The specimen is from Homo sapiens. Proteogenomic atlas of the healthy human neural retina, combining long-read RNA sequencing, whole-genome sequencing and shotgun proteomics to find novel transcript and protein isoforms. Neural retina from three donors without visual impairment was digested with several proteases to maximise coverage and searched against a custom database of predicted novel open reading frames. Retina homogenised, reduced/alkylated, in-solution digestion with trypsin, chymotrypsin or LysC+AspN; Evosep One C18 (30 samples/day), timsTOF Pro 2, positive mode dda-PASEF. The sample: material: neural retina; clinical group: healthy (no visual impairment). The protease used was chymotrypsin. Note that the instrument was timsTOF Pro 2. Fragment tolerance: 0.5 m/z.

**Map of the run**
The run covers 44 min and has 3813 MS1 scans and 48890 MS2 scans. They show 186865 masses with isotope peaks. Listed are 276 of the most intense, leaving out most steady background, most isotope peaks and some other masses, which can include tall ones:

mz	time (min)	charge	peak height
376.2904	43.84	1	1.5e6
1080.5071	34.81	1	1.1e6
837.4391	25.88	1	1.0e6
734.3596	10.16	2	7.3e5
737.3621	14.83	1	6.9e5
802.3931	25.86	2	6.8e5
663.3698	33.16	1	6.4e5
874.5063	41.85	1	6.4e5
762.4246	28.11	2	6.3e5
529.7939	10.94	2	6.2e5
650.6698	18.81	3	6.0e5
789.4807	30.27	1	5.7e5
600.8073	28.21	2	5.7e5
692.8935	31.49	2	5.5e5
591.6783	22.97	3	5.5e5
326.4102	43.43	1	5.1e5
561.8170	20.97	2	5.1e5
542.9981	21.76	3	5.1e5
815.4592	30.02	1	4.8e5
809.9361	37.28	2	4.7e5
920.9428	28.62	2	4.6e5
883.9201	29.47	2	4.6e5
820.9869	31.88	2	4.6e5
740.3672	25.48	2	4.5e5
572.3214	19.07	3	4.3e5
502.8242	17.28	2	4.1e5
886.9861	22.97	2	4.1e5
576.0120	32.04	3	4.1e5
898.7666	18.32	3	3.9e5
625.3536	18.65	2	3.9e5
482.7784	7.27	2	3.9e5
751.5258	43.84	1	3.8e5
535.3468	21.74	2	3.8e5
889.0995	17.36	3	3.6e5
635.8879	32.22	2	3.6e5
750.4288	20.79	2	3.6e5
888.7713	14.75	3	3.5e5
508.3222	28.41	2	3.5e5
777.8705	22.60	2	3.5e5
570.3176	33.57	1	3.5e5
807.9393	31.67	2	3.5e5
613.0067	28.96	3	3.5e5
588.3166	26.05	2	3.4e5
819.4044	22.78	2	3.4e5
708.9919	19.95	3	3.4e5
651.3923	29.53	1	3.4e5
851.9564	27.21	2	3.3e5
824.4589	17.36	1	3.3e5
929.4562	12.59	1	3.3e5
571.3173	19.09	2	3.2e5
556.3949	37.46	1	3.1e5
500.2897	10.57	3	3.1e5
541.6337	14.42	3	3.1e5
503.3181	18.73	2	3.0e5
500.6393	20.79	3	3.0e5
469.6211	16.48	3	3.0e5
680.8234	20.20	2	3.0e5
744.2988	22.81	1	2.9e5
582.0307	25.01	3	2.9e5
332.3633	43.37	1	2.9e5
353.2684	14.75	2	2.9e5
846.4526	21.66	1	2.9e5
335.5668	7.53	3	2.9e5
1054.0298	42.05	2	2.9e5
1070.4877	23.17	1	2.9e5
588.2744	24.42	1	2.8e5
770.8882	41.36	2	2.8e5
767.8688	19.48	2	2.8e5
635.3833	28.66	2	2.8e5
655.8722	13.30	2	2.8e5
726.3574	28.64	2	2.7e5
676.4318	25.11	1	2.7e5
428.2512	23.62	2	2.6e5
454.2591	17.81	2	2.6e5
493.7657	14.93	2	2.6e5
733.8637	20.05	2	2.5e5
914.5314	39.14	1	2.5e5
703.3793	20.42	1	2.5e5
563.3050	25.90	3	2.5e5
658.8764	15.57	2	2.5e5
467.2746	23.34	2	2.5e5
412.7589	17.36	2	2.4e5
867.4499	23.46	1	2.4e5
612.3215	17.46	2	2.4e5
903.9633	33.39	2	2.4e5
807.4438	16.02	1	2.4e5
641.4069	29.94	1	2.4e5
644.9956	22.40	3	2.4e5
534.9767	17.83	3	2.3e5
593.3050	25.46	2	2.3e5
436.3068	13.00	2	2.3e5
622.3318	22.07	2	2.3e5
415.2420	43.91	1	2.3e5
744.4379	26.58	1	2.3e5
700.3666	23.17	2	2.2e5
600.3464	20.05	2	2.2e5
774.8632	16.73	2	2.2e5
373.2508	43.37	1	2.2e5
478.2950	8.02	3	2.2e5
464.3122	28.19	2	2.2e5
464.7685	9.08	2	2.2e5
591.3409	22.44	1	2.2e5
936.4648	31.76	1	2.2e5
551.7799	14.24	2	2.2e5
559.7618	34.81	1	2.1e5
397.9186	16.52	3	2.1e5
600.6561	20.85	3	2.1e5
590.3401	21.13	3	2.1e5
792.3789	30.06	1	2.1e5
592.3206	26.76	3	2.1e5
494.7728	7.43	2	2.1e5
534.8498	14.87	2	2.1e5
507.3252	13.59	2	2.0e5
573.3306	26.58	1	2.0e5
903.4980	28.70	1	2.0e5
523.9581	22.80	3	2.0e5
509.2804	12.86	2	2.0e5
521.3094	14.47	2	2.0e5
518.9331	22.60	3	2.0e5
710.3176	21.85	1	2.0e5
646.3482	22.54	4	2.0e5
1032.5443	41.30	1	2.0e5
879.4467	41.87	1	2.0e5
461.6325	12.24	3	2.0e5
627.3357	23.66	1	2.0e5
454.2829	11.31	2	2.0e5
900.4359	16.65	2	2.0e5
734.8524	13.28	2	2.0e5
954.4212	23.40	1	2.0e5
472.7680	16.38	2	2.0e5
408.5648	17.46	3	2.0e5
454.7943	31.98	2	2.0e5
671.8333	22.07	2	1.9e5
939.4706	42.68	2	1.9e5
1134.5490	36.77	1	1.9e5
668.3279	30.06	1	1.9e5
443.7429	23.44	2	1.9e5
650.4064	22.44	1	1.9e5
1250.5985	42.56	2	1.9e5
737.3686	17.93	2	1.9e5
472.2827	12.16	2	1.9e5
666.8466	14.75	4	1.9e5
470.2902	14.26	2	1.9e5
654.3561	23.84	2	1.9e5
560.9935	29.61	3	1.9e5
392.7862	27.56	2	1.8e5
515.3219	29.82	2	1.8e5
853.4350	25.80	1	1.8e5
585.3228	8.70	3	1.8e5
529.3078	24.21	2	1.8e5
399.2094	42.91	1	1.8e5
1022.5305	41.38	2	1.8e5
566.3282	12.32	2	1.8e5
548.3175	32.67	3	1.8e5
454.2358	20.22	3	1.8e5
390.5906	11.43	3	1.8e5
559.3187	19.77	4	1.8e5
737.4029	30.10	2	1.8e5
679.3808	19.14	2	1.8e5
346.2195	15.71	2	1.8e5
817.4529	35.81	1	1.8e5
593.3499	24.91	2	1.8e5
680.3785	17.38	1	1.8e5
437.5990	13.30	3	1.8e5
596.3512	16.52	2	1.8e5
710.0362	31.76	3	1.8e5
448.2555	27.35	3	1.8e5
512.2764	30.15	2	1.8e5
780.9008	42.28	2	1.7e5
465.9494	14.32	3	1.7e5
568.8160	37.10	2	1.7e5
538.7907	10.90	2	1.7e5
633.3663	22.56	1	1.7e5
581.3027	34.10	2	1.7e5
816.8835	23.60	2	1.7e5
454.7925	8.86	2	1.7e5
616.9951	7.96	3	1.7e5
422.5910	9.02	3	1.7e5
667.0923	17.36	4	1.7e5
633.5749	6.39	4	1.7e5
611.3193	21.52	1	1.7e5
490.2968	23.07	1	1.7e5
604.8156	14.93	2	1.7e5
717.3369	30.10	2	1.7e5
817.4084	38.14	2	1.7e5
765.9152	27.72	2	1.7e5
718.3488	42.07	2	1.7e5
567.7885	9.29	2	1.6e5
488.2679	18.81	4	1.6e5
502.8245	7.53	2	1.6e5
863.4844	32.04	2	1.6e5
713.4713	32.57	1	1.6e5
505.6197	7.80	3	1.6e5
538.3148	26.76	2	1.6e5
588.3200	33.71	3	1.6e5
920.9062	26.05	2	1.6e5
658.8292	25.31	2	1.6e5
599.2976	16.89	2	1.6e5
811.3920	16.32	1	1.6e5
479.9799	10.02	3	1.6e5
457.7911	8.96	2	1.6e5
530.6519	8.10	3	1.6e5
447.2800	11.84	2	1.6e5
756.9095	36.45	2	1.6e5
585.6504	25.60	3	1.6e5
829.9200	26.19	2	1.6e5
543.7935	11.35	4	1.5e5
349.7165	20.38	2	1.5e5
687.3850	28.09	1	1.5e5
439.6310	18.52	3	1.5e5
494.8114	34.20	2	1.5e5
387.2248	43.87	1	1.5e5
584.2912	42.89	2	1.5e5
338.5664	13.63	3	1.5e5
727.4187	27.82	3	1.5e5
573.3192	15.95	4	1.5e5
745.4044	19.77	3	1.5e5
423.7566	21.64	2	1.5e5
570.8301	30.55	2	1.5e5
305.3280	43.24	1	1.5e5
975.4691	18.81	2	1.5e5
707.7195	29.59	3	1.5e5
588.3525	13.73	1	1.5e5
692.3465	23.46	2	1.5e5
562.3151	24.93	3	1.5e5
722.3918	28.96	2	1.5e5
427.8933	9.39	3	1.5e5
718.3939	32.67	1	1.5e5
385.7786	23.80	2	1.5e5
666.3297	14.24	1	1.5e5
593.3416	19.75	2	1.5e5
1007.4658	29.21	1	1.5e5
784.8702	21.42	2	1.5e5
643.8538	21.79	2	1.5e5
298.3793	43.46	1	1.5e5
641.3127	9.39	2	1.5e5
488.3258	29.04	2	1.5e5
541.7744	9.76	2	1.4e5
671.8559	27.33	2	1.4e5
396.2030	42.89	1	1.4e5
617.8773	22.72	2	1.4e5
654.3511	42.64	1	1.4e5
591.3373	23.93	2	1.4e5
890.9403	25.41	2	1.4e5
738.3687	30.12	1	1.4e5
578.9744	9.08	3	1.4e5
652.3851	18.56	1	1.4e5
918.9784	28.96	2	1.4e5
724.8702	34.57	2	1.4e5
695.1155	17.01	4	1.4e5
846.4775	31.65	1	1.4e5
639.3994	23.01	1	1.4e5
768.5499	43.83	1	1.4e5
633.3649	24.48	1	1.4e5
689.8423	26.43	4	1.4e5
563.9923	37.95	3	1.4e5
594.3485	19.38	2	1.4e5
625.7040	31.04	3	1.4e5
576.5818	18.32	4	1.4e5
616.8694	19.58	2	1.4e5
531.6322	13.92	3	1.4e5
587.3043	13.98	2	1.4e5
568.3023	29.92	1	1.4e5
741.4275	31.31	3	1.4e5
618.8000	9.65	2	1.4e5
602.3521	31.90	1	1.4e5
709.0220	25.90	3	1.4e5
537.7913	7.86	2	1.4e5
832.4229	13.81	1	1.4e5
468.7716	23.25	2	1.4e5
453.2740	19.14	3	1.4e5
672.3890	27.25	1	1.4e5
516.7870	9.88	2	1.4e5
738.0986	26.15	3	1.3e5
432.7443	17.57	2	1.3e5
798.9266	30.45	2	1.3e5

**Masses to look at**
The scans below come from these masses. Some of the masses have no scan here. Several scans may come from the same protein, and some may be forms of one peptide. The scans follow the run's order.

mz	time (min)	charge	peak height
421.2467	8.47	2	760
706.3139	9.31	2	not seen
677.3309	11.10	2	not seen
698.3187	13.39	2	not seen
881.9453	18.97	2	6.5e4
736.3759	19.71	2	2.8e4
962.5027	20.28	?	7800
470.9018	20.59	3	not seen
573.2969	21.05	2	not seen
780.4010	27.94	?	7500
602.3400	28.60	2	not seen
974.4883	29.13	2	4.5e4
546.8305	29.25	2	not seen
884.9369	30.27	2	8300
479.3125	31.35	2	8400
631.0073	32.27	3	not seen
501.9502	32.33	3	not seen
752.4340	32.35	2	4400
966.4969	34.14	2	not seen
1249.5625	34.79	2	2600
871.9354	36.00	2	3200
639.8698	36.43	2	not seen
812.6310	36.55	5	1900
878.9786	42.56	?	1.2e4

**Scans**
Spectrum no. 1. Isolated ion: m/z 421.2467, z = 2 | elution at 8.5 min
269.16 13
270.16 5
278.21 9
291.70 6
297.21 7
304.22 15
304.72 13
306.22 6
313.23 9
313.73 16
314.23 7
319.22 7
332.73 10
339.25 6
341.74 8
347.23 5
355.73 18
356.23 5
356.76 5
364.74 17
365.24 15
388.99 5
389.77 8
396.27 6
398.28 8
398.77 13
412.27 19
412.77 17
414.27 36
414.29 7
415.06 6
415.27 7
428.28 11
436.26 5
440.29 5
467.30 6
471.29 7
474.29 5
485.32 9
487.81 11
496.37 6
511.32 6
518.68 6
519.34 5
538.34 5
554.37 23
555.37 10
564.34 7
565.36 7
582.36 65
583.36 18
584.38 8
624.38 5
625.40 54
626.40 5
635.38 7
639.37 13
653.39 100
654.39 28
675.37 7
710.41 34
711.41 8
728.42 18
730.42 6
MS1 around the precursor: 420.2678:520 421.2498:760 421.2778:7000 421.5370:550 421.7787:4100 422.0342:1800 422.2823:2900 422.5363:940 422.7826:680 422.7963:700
Sequence: ERKPAAGL
Confidence: 99%
From: Reticulon-4 (RTN4, Q9NQC3)
Matched peaks: 269.16 b2-17, 396.27 b3-18, 412.27 parent-18^2, 414.27 b3, 428.28 y5, 511.32 b4, 554.37 a5, 564.34 b5-18, 565.36 b5-17, 582.36 b5, 583.36 b5 13C, 635.38 b6-18, 653.39 b6, 654.39 b6 13C, 710.41 b7, 711.41 b7 13C

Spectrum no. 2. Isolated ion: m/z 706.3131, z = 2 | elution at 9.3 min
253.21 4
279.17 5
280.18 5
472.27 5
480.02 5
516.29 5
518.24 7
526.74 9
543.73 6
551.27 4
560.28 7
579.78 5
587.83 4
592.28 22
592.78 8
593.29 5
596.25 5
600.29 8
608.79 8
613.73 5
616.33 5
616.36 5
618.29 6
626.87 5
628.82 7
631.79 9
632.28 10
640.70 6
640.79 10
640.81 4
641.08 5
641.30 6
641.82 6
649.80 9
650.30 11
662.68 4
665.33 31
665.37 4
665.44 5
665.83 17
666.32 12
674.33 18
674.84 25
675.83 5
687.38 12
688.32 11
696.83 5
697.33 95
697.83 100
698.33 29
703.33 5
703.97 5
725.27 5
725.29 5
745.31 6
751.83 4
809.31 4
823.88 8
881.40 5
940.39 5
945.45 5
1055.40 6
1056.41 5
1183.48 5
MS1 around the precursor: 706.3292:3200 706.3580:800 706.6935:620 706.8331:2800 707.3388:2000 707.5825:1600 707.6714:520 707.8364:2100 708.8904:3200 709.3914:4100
Sequence: EVKDSKEDSDM(ox)L
Confidence: 99%
From: Reticulon-4 (RTN4, Q9NQC3)
Matched peaks: 279.17 y2, 472.27 b4, 592.28 y10^2, 596.25 y5, 640.79 b11^2, 687.38 b6, 697.33 parent-18^2, 725.29 y6, 940.39 y8, 1055.40 y9, 1183.48 y10

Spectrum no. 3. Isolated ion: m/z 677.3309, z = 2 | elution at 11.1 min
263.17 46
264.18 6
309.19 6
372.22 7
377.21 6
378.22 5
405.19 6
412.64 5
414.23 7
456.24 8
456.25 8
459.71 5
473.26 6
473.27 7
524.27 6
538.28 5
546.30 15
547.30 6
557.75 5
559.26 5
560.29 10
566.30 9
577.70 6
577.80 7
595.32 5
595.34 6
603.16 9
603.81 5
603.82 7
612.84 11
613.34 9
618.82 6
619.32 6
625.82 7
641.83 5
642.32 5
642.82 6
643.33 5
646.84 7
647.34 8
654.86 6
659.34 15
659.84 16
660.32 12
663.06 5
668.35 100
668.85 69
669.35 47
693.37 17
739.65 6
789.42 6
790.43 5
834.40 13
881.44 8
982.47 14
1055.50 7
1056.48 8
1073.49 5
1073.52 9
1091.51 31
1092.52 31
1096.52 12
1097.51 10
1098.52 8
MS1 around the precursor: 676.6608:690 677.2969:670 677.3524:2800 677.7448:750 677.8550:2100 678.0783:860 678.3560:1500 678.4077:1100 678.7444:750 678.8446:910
Sequence: EKNTSTKTSNPF
Confidence: 99%
From: Reticulon-4 (RTN4, Q9NQC3)
Matched peaks: 263.17 y2, 372.22 b3, 377.21 y3, 456.25 b4-17, 473.27 b4, 546.30 b10^2, 560.29 b5, 612.84 y11^2, 643.33 b6-18, 668.35 parent-18^2, 693.37 y6, 789.42 b7, 881.44 y8, 982.47 y9, 1073.52 b10-18, 1091.51 b10, 1096.52 y10, 1097.51 y10 13C

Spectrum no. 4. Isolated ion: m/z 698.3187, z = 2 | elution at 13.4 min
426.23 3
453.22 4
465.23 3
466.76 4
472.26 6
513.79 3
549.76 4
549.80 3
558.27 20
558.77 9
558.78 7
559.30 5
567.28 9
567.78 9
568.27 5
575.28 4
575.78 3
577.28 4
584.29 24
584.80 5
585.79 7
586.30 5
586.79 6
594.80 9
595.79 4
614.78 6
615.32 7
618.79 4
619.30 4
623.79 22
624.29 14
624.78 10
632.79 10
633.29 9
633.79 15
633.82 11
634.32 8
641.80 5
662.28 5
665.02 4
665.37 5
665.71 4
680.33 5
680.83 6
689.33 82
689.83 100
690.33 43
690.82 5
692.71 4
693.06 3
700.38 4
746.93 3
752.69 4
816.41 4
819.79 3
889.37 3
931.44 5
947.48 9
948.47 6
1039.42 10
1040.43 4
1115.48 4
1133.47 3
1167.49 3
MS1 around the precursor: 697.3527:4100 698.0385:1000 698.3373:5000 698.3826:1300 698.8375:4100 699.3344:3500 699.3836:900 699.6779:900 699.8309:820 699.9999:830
Compared with scan 2, this peptide measures about 15.99 Da lighter. Recurring here: scan 2's b4. Moved by the same mass, divided by the ion's charge: that scan's b11^2 to 632.79, y9 to 1039.42, y10 to 1167.49, y10^2 to 584.29.
Sequence: EVKDSKEDSDML
Confidence: 99%
From: Reticulon-4 (RTN4, Q9NQC3)
Matched peaks: 465.23 y4, 472.26 b4, 567.28 b10^2, 584.29 y10^2, 632.79 b11^2, 633.79 y11^2, 689.33 parent-18^2, 816.41 b7, 931.44 b8, 1039.42 y9, 1040.43 y9 13C, 1115.48 b10-18, 1133.47 b10, 1167.49 y10

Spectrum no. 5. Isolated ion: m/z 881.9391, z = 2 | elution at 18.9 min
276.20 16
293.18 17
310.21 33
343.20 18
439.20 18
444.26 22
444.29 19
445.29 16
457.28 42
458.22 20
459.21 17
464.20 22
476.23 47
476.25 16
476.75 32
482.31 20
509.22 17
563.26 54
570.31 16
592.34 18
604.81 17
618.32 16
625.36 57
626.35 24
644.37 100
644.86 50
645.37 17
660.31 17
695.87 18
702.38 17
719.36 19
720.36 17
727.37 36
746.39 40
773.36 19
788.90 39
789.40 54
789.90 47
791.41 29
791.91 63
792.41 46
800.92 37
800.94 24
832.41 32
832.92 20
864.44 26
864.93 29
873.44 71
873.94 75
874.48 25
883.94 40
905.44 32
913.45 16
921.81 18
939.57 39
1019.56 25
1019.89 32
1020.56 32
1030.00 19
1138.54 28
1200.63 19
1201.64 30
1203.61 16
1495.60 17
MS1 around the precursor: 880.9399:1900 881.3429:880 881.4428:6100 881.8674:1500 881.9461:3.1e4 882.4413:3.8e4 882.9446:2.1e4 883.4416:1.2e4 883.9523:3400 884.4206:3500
Sequence: VSSSDSPPRPQPAFKY
Confidence: 99%
From: Reticulon-4 (RTN4, Q9NQC3)
Matched peaks: 293.18 y2-17, 310.21 y2, 343.20 b4-18, 439.20 y3-18, 457.28 y3, 476.23 b5, 563.26 b6, 618.32 b12^2, 625.36 y5, 626.35 y5 13C, 644.37 y11^2, 660.31 b7, 727.37 b14^2, 788.90 y14^2, 791.41 b15^2, 832.41 y7-18 or y15^2, 913.45 b9, 1138.54 b11, 1200.63 y10

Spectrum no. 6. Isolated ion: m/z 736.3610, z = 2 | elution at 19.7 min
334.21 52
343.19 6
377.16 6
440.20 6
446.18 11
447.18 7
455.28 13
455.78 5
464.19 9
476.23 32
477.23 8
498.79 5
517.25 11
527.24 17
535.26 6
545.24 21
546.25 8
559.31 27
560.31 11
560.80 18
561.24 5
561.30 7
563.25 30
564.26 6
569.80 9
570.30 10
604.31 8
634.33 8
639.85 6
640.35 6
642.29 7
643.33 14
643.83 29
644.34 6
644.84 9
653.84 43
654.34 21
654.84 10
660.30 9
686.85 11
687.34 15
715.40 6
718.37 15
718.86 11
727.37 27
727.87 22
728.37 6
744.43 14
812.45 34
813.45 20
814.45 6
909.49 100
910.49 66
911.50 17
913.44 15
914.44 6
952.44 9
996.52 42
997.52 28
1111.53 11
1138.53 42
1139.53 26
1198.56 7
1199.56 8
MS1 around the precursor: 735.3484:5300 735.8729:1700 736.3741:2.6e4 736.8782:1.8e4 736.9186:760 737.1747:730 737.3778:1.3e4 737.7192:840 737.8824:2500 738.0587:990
Relative to scan 5, the neutral mass is about 291.16 Da lighter. Shared peaks include scan 5's b5, b6, b7, b9 and b11. Shifted by that mass, divided by the ion's charge: scan 5's y5 to 334.21 (y3 here), y10 to 909.49 (y8 here), y11^2 to 498.79 (y9^2 here), y14^2 to 643.33 (y12^2 here).
Sequence: VSSSDSPPRPQPAF
Confidence: 99%
From: Reticulon-4 (RTN4, Q9NQC3)
Matched peaks: 334.21 y3, 343.19 b4-18, 455.28 y8^2, 476.23 b5, 477.23 b5 13C, 498.79 y9^2, 535.26 a6, 545.24 b6-18, 546.25 b6-18 13C, 559.31 y5, 560.31 y5 13C, 563.25 b6, 564.26 b6 13C, 569.80 b11^2, 642.29 b7-18, 643.33 y12^2, 653.84 b13^2, 660.30 b7, 686.85 y13^2, 715.40 y6, 727.37 parent-18^2, 812.45 y7, 813.45 y7 13C, 909.49 y8, 910.49 y8 13C, 913.44 b9, 914.44 b9 13C, 996.52 y9, 997.52 y9 13C, 1111.53 y10, 1138.53 b11, 1139.53 b11 13C, 1198.56 y11

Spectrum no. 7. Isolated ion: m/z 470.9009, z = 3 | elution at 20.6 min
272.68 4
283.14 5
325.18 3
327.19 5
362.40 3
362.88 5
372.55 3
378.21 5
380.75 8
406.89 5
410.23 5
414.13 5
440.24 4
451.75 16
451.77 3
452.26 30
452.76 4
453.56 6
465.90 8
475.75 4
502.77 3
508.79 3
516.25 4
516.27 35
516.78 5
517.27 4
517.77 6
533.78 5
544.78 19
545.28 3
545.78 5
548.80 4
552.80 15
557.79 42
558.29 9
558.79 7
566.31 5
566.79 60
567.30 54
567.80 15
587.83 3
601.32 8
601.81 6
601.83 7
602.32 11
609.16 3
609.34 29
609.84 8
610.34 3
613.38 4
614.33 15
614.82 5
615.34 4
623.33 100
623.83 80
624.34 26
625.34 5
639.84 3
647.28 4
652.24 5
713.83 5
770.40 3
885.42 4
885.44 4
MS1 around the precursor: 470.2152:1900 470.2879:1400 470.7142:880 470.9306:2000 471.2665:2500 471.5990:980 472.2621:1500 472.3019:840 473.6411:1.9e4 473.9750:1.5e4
Sequence: RRGSSGSVDETLF
Confidence: 99%
From: Reticulon-4 (RTN4, Q9NQC3)
Matched peaks: 451.75 b9^2, 516.27 b10^2, 557.79 b11-18^2, 566.79 b11^2, 601.32 b6, 614.33 b12-18^2, 623.33 b12^2

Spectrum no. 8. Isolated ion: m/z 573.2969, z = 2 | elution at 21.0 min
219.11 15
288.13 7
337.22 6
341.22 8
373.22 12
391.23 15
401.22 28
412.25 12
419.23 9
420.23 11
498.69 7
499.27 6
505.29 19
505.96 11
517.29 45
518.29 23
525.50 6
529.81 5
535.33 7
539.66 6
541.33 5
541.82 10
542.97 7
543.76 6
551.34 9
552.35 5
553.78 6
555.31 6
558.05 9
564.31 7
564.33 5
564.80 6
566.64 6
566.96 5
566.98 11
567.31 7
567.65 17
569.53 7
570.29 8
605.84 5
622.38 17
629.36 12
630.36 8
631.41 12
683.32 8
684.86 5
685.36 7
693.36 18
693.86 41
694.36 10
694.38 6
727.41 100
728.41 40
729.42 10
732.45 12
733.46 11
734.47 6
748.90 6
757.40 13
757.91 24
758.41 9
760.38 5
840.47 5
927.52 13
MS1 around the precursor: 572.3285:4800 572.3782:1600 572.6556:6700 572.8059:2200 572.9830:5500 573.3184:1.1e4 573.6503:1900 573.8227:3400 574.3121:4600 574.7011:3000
Sequence: M(ox)ASIPLPDKAS
Confidence: 99%
From: Purine nucleoside phosphorylase (PNP, P00491)
Matched peaks: 219.11 b2, 391.23 a4, 401.22 b4-18, 419.23 b4, 420.23 y4, 517.29 y5, 564.31 parent-18^2, 629.36 b6, 727.41 y7, 728.41 y7 13C, 840.47 y8, 927.52 y9

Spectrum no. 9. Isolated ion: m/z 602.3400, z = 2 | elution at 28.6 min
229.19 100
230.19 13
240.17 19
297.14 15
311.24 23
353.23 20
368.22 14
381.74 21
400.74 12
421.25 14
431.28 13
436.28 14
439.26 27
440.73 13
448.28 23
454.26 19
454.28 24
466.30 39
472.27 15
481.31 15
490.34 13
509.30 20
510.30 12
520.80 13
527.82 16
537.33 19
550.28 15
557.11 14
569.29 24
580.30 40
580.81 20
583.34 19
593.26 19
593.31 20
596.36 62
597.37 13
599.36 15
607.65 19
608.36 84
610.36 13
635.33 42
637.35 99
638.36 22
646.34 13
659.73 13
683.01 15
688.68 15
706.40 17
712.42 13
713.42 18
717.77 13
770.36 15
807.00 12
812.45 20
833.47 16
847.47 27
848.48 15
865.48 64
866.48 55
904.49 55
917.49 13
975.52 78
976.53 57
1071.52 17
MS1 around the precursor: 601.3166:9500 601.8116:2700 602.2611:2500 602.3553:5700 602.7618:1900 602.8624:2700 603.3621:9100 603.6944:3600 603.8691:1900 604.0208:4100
Sequence: AAPVPTAPAAGAPL
Confidence: 99%
From: Reticulon-4 (RTN4, Q9NQC3)
Matched peaks: 229.19 y2, 240.17 b3, 311.24 a4, 436.28 b5, 481.31 y6-18, 509.30 a6, 537.33 b6, 593.31 parent-18^2, 596.36 y7, 597.37 y7 13C, 608.36 b7, 847.47 b10, 848.48 b10 13C, 865.48 y10, 904.49 b11, 975.52 b12, 976.53 b12 13C

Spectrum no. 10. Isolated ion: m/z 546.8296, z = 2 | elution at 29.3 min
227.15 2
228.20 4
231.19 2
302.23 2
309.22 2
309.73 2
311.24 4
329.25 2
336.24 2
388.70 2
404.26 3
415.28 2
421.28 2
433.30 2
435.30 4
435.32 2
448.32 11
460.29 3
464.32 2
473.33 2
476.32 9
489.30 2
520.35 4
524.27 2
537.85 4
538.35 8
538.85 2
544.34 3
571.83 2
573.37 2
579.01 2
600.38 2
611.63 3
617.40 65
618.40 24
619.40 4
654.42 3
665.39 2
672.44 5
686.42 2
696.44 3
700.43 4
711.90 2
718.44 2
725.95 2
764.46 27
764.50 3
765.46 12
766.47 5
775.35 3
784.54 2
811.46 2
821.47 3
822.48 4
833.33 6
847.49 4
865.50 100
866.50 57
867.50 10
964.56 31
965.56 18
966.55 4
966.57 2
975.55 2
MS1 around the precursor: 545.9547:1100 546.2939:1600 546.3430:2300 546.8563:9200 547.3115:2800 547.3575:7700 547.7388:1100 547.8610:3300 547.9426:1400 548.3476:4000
Sequence: KVTFPVRVF
Confidence: 99%
From: Purine nucleoside phosphorylase (PNP, P00491)
Matched peaks: 228.20 b2, 309.22 y5^2, 311.24 b3-18, 329.25 b3, 404.26 y3-17, 421.28 y3, 433.30 y7^2, 448.32 a4, 476.32 b4, 520.35 y4, 537.85 parent-18^2, 573.37 b5, 600.38 y5-17, 617.40 y5, 618.40 y5 13C, 654.42 b6-18, 672.44 b6, 764.46 y6, 847.49 y7-18, 865.50 y7, 866.50 y7 13C, 964.56 y8, 965.56 y8 13C

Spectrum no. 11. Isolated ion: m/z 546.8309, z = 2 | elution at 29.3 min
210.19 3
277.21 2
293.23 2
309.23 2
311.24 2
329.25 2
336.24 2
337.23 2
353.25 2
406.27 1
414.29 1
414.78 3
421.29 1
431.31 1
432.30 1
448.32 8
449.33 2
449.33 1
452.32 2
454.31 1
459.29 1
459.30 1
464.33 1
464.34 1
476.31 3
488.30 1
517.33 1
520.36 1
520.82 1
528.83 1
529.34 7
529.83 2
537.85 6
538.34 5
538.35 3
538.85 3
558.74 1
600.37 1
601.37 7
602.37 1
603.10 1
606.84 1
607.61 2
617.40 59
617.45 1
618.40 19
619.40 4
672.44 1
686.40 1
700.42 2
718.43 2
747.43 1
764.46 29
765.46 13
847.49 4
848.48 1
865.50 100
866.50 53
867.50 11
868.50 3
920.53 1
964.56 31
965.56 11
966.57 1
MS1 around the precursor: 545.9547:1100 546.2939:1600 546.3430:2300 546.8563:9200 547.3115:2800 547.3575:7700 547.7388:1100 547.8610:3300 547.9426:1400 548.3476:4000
The same precursor as scan 10 and at about the same time. Shared peaks include scan 10's b3, b4, y5, y6, y7 and y8.
Sequence: KVTFPVRVF
Confidence: 99%
From: Purine nucleoside phosphorylase (PNP, P00491)
Matched peaks: 210.19 b2-18, 311.24 b3-18, 329.25 b3, 414.78 b7^2, 448.32 a4, 476.31 b4, 537.85 parent-18^2, 617.40 y5, 764.46 y6, 765.46 y6 13C, 847.49 y7-18, 865.50 y7, 866.50 y7 13C, 964.56 y8, 965.56 y8 13C

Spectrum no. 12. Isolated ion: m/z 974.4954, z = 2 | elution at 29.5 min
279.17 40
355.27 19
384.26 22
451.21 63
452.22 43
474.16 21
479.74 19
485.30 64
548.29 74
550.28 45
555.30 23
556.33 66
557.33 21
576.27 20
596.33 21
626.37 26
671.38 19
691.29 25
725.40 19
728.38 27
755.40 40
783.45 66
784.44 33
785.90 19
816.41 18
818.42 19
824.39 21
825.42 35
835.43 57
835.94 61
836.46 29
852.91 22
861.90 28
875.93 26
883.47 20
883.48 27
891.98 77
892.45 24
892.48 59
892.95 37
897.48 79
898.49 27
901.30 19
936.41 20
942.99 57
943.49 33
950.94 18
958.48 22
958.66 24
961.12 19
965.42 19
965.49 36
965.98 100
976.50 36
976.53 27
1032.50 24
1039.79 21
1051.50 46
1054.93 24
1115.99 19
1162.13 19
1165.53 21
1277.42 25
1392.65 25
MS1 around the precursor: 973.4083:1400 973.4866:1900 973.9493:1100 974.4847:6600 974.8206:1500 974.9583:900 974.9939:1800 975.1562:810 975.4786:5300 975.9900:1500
Sequence: VVTNAAGGLNPKFEVGDIM(ox)
Confidence: 90%
From: Purine nucleoside phosphorylase (PNP, P00491)
Matched peaks: 279.17 y2, 451.21 y4, 485.30 b5, 550.28 y5, 556.33 b6, 557.33 b6 13C, 596.33 b7-17, 783.45 b9, 784.44 b9 13C, 835.43 b17^2, 891.98 b18^2, 897.48 b10, 898.49 b10 13C, 936.41 y8-18, 965.98 parent-18^2, 976.50 b11-18, 1051.50 y9, 1165.53 y10, 1392.65 y13

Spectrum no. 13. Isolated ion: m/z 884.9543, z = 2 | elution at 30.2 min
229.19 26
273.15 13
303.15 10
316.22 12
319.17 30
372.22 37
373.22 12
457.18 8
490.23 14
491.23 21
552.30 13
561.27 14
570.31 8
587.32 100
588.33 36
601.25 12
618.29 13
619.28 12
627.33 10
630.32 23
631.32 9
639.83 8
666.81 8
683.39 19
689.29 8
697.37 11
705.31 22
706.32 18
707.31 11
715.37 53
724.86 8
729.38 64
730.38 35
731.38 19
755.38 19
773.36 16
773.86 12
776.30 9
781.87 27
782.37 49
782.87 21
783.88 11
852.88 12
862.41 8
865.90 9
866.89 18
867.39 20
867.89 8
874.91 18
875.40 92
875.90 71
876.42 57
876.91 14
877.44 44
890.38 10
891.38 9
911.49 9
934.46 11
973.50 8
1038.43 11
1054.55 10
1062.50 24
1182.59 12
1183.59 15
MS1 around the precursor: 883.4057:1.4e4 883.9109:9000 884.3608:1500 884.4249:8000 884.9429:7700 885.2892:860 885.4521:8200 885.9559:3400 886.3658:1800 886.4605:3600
Sequence: NSAVPSAGASVIQPSSSPL
Confidence: 99%
From: Reticulon-4 (RTN4, Q9NQC3)
Matched peaks: 229.19 y2, 273.15 b3, 316.22 y3, 372.22 b4, 373.22 b4 13C, 490.23 y5, 587.32 y6, 588.33 y6 13C, 627.33 b7, 697.37 y7-18, 715.37 y7, 755.38 b9, 875.90 parent-18^2, 1054.55 b12, 1182.59 b13

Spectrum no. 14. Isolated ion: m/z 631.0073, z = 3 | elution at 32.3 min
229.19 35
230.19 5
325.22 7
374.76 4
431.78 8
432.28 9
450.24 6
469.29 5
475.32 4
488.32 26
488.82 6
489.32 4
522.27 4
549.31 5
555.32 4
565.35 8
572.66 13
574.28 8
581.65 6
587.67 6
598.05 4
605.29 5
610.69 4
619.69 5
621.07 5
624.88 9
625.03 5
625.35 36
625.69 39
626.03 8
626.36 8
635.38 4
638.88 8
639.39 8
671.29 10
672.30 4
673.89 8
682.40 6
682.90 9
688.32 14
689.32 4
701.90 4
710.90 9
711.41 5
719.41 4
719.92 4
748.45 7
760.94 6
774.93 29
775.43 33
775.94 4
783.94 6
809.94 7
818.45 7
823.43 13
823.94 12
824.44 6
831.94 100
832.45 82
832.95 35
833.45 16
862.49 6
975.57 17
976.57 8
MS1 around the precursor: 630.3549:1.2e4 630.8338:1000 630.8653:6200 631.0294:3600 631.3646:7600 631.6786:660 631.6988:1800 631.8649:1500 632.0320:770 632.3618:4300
Sequence: LIRDHINLPGFSGQNPL
Confidence: 99%
From: Purine nucleoside phosphorylase (PNP, P00491)
Matched peaks: 229.19 y2, 325.22 y3-18, 431.78 b7^2, 488.32 b8^2, 565.35 b10^2, 625.35 parent-18^3, 635.38 b5, 638.88 b11^2, 682.40 b12^2, 688.32 y13-18^2, 710.90 b13^2, 748.45 b6, 774.93 b14^2, 823.43 b15-17^2 or b15-18^2, 831.94 b15^2, 862.49 b7, 975.57 b8, 976.57 b8 13C

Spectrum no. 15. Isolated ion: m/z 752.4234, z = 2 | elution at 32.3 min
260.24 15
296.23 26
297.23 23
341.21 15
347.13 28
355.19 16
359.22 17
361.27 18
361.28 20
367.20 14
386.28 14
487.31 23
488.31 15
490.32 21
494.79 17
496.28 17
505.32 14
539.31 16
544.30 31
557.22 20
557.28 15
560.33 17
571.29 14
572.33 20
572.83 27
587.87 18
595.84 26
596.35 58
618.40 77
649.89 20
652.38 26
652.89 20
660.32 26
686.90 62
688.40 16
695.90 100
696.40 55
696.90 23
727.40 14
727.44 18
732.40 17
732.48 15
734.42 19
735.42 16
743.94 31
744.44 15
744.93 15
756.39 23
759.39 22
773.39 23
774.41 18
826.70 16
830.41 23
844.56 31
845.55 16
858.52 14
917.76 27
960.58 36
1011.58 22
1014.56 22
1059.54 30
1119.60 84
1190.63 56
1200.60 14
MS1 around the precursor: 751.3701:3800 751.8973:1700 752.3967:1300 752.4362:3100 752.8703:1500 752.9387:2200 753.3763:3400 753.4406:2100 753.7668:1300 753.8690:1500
Sequence: ISIAC(cam)DLIKETKL
Confidence: 99%
From: Reticulon-4 (RTN4, Q9NQC3)
Matched peaks: 260.24 y2, 296.23 b3-18, 361.28 y3, 367.20 b4-18, 490.32 y4, 560.33 y9^2, 595.84 y10^2, 618.40 y5, 652.38 y11^2, 660.32 b6, 686.90 b12^2 or y12-18^2, 695.90 y12^2, 773.39 b7, 844.56 y7, 845.55 y7 13C, 858.52 a8, 1014.56 b9, 1119.60 y9, 1190.63 y10

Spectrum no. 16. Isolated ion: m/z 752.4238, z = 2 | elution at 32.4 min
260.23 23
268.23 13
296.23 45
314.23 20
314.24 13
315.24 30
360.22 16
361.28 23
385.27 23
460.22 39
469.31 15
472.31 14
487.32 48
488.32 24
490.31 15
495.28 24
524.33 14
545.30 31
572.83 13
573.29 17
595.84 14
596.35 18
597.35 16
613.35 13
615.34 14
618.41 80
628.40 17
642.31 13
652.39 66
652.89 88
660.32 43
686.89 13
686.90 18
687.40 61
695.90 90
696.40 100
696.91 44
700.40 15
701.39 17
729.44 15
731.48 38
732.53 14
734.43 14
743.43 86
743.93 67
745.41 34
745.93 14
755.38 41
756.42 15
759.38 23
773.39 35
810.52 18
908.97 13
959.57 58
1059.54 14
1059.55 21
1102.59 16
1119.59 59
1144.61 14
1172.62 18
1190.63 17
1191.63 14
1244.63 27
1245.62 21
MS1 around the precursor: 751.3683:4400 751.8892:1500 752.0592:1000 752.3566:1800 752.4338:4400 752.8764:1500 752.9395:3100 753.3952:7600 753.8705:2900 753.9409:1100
The same precursor as scan 15 and at about the same time. Recurring here: that scan's y3, y4, y5, y9, y10, y10^2, y11^2 and y12^2.
Sequence: ISIAC(cam)DLIKETKL
Confidence: 99%
From: Reticulon-4 (RTN4, Q9NQC3)
Matched peaks: 260.23 y2, 296.23 b3-18, 314.23 b3, 361.28 y3, 385.27 b4, 472.31 y4-18, 490.31 y4, 545.30 b5, 595.84 y10^2, 618.41 y5, 642.31 b6-18, 652.39 y11^2, 660.32 b6, 686.89 b12^2 or y12-18^2, 695.90 y12^2, 731.48 y6, 732.53 y6 13C, 743.43 parent-18^2, 755.38 b7-18, 756.42 b7-18 13C, 773.39 b7, 959.57 y8, 1102.59 y9-17, 1119.59 y9, 1172.62 y10-18, 1190.63 y10, 1191.63 y10 13C, 1244.63 b11, 1245.62 b11 13C

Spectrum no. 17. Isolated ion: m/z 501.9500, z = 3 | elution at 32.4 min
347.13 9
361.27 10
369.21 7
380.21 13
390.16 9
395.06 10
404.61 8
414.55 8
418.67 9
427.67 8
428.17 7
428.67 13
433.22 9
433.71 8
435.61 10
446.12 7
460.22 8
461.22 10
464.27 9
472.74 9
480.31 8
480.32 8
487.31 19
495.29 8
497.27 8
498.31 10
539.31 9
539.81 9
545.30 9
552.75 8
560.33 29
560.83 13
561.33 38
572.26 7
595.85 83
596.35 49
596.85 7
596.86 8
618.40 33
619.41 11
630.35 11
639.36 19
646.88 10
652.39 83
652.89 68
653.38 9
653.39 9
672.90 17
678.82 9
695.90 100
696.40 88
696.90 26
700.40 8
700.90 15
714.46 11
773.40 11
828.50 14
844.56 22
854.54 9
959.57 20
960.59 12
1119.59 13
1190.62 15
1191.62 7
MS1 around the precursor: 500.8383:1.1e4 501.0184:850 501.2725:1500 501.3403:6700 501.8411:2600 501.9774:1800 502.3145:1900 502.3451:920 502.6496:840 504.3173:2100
Same neutral mass as scan 15, at another charge and at about the same time. Shared peaks include scan 15's y5, y7, y9, y9^2, y10, y10^2, y11^2 and y12^2.
Sequence: ISIAC(cam)DLIKETKL
Confidence: 99%
From: Reticulon-4 (RTN4, Q9NQC3)
Matched peaks: 361.27 y3, 480.31 y8^2, 545.30 b5, 560.33 y9^2, 572.26 b10^2, 595.85 y10^2, 618.40 y5, 619.41 y5 13C, 652.39 y11^2, 695.90 y12^2, 714.46 y6-17, 773.40 b7, 844.56 y7, 959.57 y8, 960.59 y8 13C, 1119.59 y9, 1190.62 y10, 1191.62 y10 13C

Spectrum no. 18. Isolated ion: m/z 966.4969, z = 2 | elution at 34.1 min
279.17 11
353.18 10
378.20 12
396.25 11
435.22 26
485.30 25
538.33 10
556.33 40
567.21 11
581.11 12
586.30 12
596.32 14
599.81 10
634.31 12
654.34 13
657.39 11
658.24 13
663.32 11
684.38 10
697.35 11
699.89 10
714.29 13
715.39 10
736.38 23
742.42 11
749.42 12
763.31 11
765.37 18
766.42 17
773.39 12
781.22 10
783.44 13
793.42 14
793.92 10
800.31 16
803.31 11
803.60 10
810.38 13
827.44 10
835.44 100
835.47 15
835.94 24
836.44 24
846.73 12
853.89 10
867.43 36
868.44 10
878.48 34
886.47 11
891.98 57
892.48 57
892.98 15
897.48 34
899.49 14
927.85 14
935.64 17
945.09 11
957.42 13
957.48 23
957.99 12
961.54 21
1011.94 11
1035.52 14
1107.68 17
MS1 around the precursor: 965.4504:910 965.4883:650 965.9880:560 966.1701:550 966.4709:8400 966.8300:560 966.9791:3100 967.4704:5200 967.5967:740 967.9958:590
Against scan 12, this peptide measures about 16.00 Da lighter. Recurring here: that scan's b5, b6, b9, b10, b17^2 and b18^2. Moved by the same mass: that scan's y4 to 435.22, y9 to 1035.52.
Sequence: VVTNAAGGLNPKFEVGDIM
Confidence: 99%
From: Purine nucleoside phosphorylase (PNP, P00491)
Matched peaks: 378.20 y3, 396.25 b4-18, 435.22 y4, 485.30 b5, 538.33 b6-18, 556.33 b6, 596.32 b7-17, 663.32 y6, 765.37 b9-18, 783.44 b9, 810.38 y7, 835.44 b17^2, 867.43 y17^2, 891.98 b18^2, 897.48 b10, 957.48 parent-18^2, 1035.52 y9

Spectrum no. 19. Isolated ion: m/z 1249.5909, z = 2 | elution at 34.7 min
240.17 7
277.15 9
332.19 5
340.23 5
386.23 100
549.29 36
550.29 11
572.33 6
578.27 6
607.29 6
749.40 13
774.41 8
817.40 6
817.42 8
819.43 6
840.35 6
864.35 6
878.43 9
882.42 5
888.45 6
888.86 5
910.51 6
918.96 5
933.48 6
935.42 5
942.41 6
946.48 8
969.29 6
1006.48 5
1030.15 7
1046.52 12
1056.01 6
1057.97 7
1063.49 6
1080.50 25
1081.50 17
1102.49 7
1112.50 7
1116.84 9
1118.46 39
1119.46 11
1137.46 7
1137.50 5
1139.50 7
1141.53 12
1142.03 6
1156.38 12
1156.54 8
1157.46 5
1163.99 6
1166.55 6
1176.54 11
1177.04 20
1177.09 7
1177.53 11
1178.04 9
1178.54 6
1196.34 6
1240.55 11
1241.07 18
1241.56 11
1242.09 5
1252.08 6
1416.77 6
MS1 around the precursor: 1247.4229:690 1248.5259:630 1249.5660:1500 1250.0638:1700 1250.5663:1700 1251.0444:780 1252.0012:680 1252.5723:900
Sequence: ETKMDLVQTSEVMQESLYPAAQ
Confidence: 99%
From: Reticulon-4 (RTN4, Q9NQC3)
Matched peaks: 386.23 y4, 549.29 y5, 550.29 y5 13C, 749.40 y7, 817.42 b7, 878.43 y8, 1006.48 y9, 1046.52 b9, 1137.46 y10, 1141.53 b20^2, 1240.55 parent-18^2

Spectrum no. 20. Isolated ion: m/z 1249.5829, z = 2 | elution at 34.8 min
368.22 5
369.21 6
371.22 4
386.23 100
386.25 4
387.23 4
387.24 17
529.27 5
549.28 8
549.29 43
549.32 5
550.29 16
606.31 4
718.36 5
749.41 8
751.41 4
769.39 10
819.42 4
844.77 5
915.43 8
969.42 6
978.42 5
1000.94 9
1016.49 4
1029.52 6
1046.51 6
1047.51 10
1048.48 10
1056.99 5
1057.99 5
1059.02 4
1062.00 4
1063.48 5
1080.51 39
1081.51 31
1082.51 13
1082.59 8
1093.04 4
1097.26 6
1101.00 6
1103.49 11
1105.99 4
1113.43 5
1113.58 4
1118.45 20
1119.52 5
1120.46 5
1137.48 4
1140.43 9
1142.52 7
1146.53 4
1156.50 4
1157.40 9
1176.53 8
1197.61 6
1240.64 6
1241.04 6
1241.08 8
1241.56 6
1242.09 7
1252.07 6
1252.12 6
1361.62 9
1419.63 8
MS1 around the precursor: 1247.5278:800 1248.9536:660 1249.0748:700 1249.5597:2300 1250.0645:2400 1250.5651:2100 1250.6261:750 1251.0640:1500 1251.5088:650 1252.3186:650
The same precursor as scan 19 and at about the same time. Recurring here: that scan's b9, y4, y5, y7 and y10.
Sequence: ETKMDLVQTSEVMQESLYPAAQ
Confidence: 90%
From: Reticulon-4 (RTN4, Q9NQC3)
Matched peaks: 368.22 y4-18, 369.21 y4-17, 386.23 y4, 549.29 y5, 718.36 b6, 749.41 y7, 1029.52 b9-17, 1046.51 b9, 1120.46 y10-17, 1137.48 y10, 1240.64 parent-18^2, 1361.62 b12

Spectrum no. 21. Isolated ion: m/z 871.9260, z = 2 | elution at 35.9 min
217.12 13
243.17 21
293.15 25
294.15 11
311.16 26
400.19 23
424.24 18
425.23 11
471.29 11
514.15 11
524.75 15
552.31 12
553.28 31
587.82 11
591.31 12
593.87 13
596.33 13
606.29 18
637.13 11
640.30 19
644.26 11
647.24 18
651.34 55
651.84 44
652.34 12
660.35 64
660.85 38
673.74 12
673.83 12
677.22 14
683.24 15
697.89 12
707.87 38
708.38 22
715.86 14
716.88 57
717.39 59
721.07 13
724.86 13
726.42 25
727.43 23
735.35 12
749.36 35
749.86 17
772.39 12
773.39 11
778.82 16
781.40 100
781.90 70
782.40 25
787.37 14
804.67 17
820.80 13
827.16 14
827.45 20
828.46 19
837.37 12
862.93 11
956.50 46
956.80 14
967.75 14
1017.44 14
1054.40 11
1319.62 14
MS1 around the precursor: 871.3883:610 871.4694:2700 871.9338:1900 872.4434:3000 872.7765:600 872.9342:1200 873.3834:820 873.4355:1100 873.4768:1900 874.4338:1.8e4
Sequence: LIDRDLTEFSELEY
Confidence: 99%
From: Reticulon-4 (RTN4, Q9NQC3)
Matched peaks: 293.15 y2-18, 311.16 y2, 424.24 y3, 552.31 b9^2, 553.28 y4, 596.33 b5-17, 640.30 y5, 660.35 b11^2, 708.38 b6-18, 716.88 b12^2, 726.42 b6, 781.40 b13^2, 787.37 y6, 827.45 b7, 862.93 parent-18^2, 956.50 b8, 1017.44 y8, 1319.62 b11

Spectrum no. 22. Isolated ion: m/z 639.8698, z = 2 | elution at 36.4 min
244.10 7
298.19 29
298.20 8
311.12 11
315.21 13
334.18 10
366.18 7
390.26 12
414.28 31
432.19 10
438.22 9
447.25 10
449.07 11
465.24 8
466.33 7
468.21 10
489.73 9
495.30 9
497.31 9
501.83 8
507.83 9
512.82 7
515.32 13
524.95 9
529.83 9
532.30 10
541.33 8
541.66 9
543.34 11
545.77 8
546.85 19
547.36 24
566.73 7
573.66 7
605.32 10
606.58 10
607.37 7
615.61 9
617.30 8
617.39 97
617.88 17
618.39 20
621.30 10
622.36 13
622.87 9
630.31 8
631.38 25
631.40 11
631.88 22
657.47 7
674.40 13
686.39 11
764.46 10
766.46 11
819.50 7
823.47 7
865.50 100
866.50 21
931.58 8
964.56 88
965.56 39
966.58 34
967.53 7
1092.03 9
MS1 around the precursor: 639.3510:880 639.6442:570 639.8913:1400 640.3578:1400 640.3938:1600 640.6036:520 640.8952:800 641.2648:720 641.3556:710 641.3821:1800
Compared with scan 11, this peptide measures about 186.08 Da heavier. The peaks in common include scan 11's y5, y6, y7 and y8. Moved by the same mass: that scan's b3 to 515.32 (b4 here).
Sequence: WKVTFPVRVF
Confidence: 99%
From: Purine nucleoside phosphorylase (PNP, P00491)
Matched peaks: 298.19 b2-17, 315.21 b2, 414.28 b3, 497.31 b4-18, 515.32 b4, 546.85 y9^2, 617.39 y5, 764.46 y6, 865.50 y7, 866.50 y7 13C, 964.56 y8, 965.56 y8 13C

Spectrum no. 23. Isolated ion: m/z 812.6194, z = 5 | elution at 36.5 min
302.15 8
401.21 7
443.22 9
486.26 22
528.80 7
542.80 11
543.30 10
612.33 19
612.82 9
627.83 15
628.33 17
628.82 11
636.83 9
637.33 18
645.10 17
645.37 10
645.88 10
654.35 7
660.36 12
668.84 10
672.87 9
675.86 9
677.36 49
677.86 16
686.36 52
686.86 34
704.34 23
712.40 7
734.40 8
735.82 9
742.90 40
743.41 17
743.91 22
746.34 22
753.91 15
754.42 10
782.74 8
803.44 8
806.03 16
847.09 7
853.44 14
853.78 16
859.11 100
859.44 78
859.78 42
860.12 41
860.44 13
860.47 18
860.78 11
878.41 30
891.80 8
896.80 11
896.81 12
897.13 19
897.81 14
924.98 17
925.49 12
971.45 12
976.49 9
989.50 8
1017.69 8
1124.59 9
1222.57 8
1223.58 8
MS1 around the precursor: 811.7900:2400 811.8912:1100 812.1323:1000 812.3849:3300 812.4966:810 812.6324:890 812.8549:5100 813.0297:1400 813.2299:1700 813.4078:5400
Sequence: KEHEYLGNLSTVLPTEGTLQENVSEASKEVSEKAKTL
Confidence: 90%
From: Reticulon-4 (RTN4, Q9NQC3)
Matched peaks: 486.26 b8^2, 542.80 b9^2, 636.83 b11^2, 686.36 b12^2, 742.90 b13^2, 753.91 y14^2, 803.44 y15^2, 859.11 y24^3, 897.13 y25^3, 924.98 y17^2, 971.45 b8, 976.49 b18-18^2 or b27^3, 989.50 y18^2, 1124.59 y21^2 or b31^3, 1222.57 y34^3

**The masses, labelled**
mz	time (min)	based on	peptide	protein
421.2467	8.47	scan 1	ERKPAAGL	RTN4
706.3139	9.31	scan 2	EVKDSKEDSDM(ox)L	RTN4
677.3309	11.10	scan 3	EKNTSTKTSNPF	RTN4
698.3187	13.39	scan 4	EVKDSKEDSDML	RTN4
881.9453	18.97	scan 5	VSSSDSPPRPQPAFKY	RTN4
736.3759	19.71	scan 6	VSSSDSPPRPQPAF	RTN4
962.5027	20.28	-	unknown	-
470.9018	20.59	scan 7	RRGSSGSVDETLF	RTN4
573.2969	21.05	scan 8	M(ox)ASIPLPDKAS	PNP
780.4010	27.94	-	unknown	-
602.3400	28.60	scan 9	AAPVPTAPAAGAPL	RTN4
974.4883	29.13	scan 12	VVTNAAGGLNPKFEVGDIM(ox)	PNP
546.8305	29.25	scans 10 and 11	KVTFPVRVF	PNP
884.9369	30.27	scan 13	NSAVPSAGASVIQPSSSPL	RTN4
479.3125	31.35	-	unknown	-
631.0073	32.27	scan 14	LIRDHINLPGFSGQNPL	PNP
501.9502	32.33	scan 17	ISIAC(cam)DLIKETKL	RTN4
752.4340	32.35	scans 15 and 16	ISIAC(cam)DLIKETKL	RTN4
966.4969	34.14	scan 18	VVTNAAGGLNPKFEVGDIM	PNP
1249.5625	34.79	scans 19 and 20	ETKMDLVQTSEVMQESLYPAAQ	RTN4
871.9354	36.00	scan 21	LIDRDLTEFSELEY	RTN4
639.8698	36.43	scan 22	WKVTFPVRVF	PNP
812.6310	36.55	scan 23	KEHEYLGNLSTVLPTEGTLQENVSEASKEVSEKAKTL	RTN4
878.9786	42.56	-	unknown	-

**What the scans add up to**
- Scans 1, 2, 3, 4, 5, 6, 7, 9, 13, 15, 16, 17, 19, 20, 21 and 23: 12 peptides of Reticulon-4 (RTN4, Q9NQC3). These scans cover residues 10-25, 56-63, 65-78, 178-190, 247-297, 395-406, 507-518, 574-595, 621-639 and 695-707 of its 1192 residues.
- Scans 8, 10, 11, 12, 14, 18 and 22: 5 peptides of Purine nucleoside phosphorylase (PNP, P00491). These scans cover residues 94-103, 112-147 and 279-289 of its 289 residues.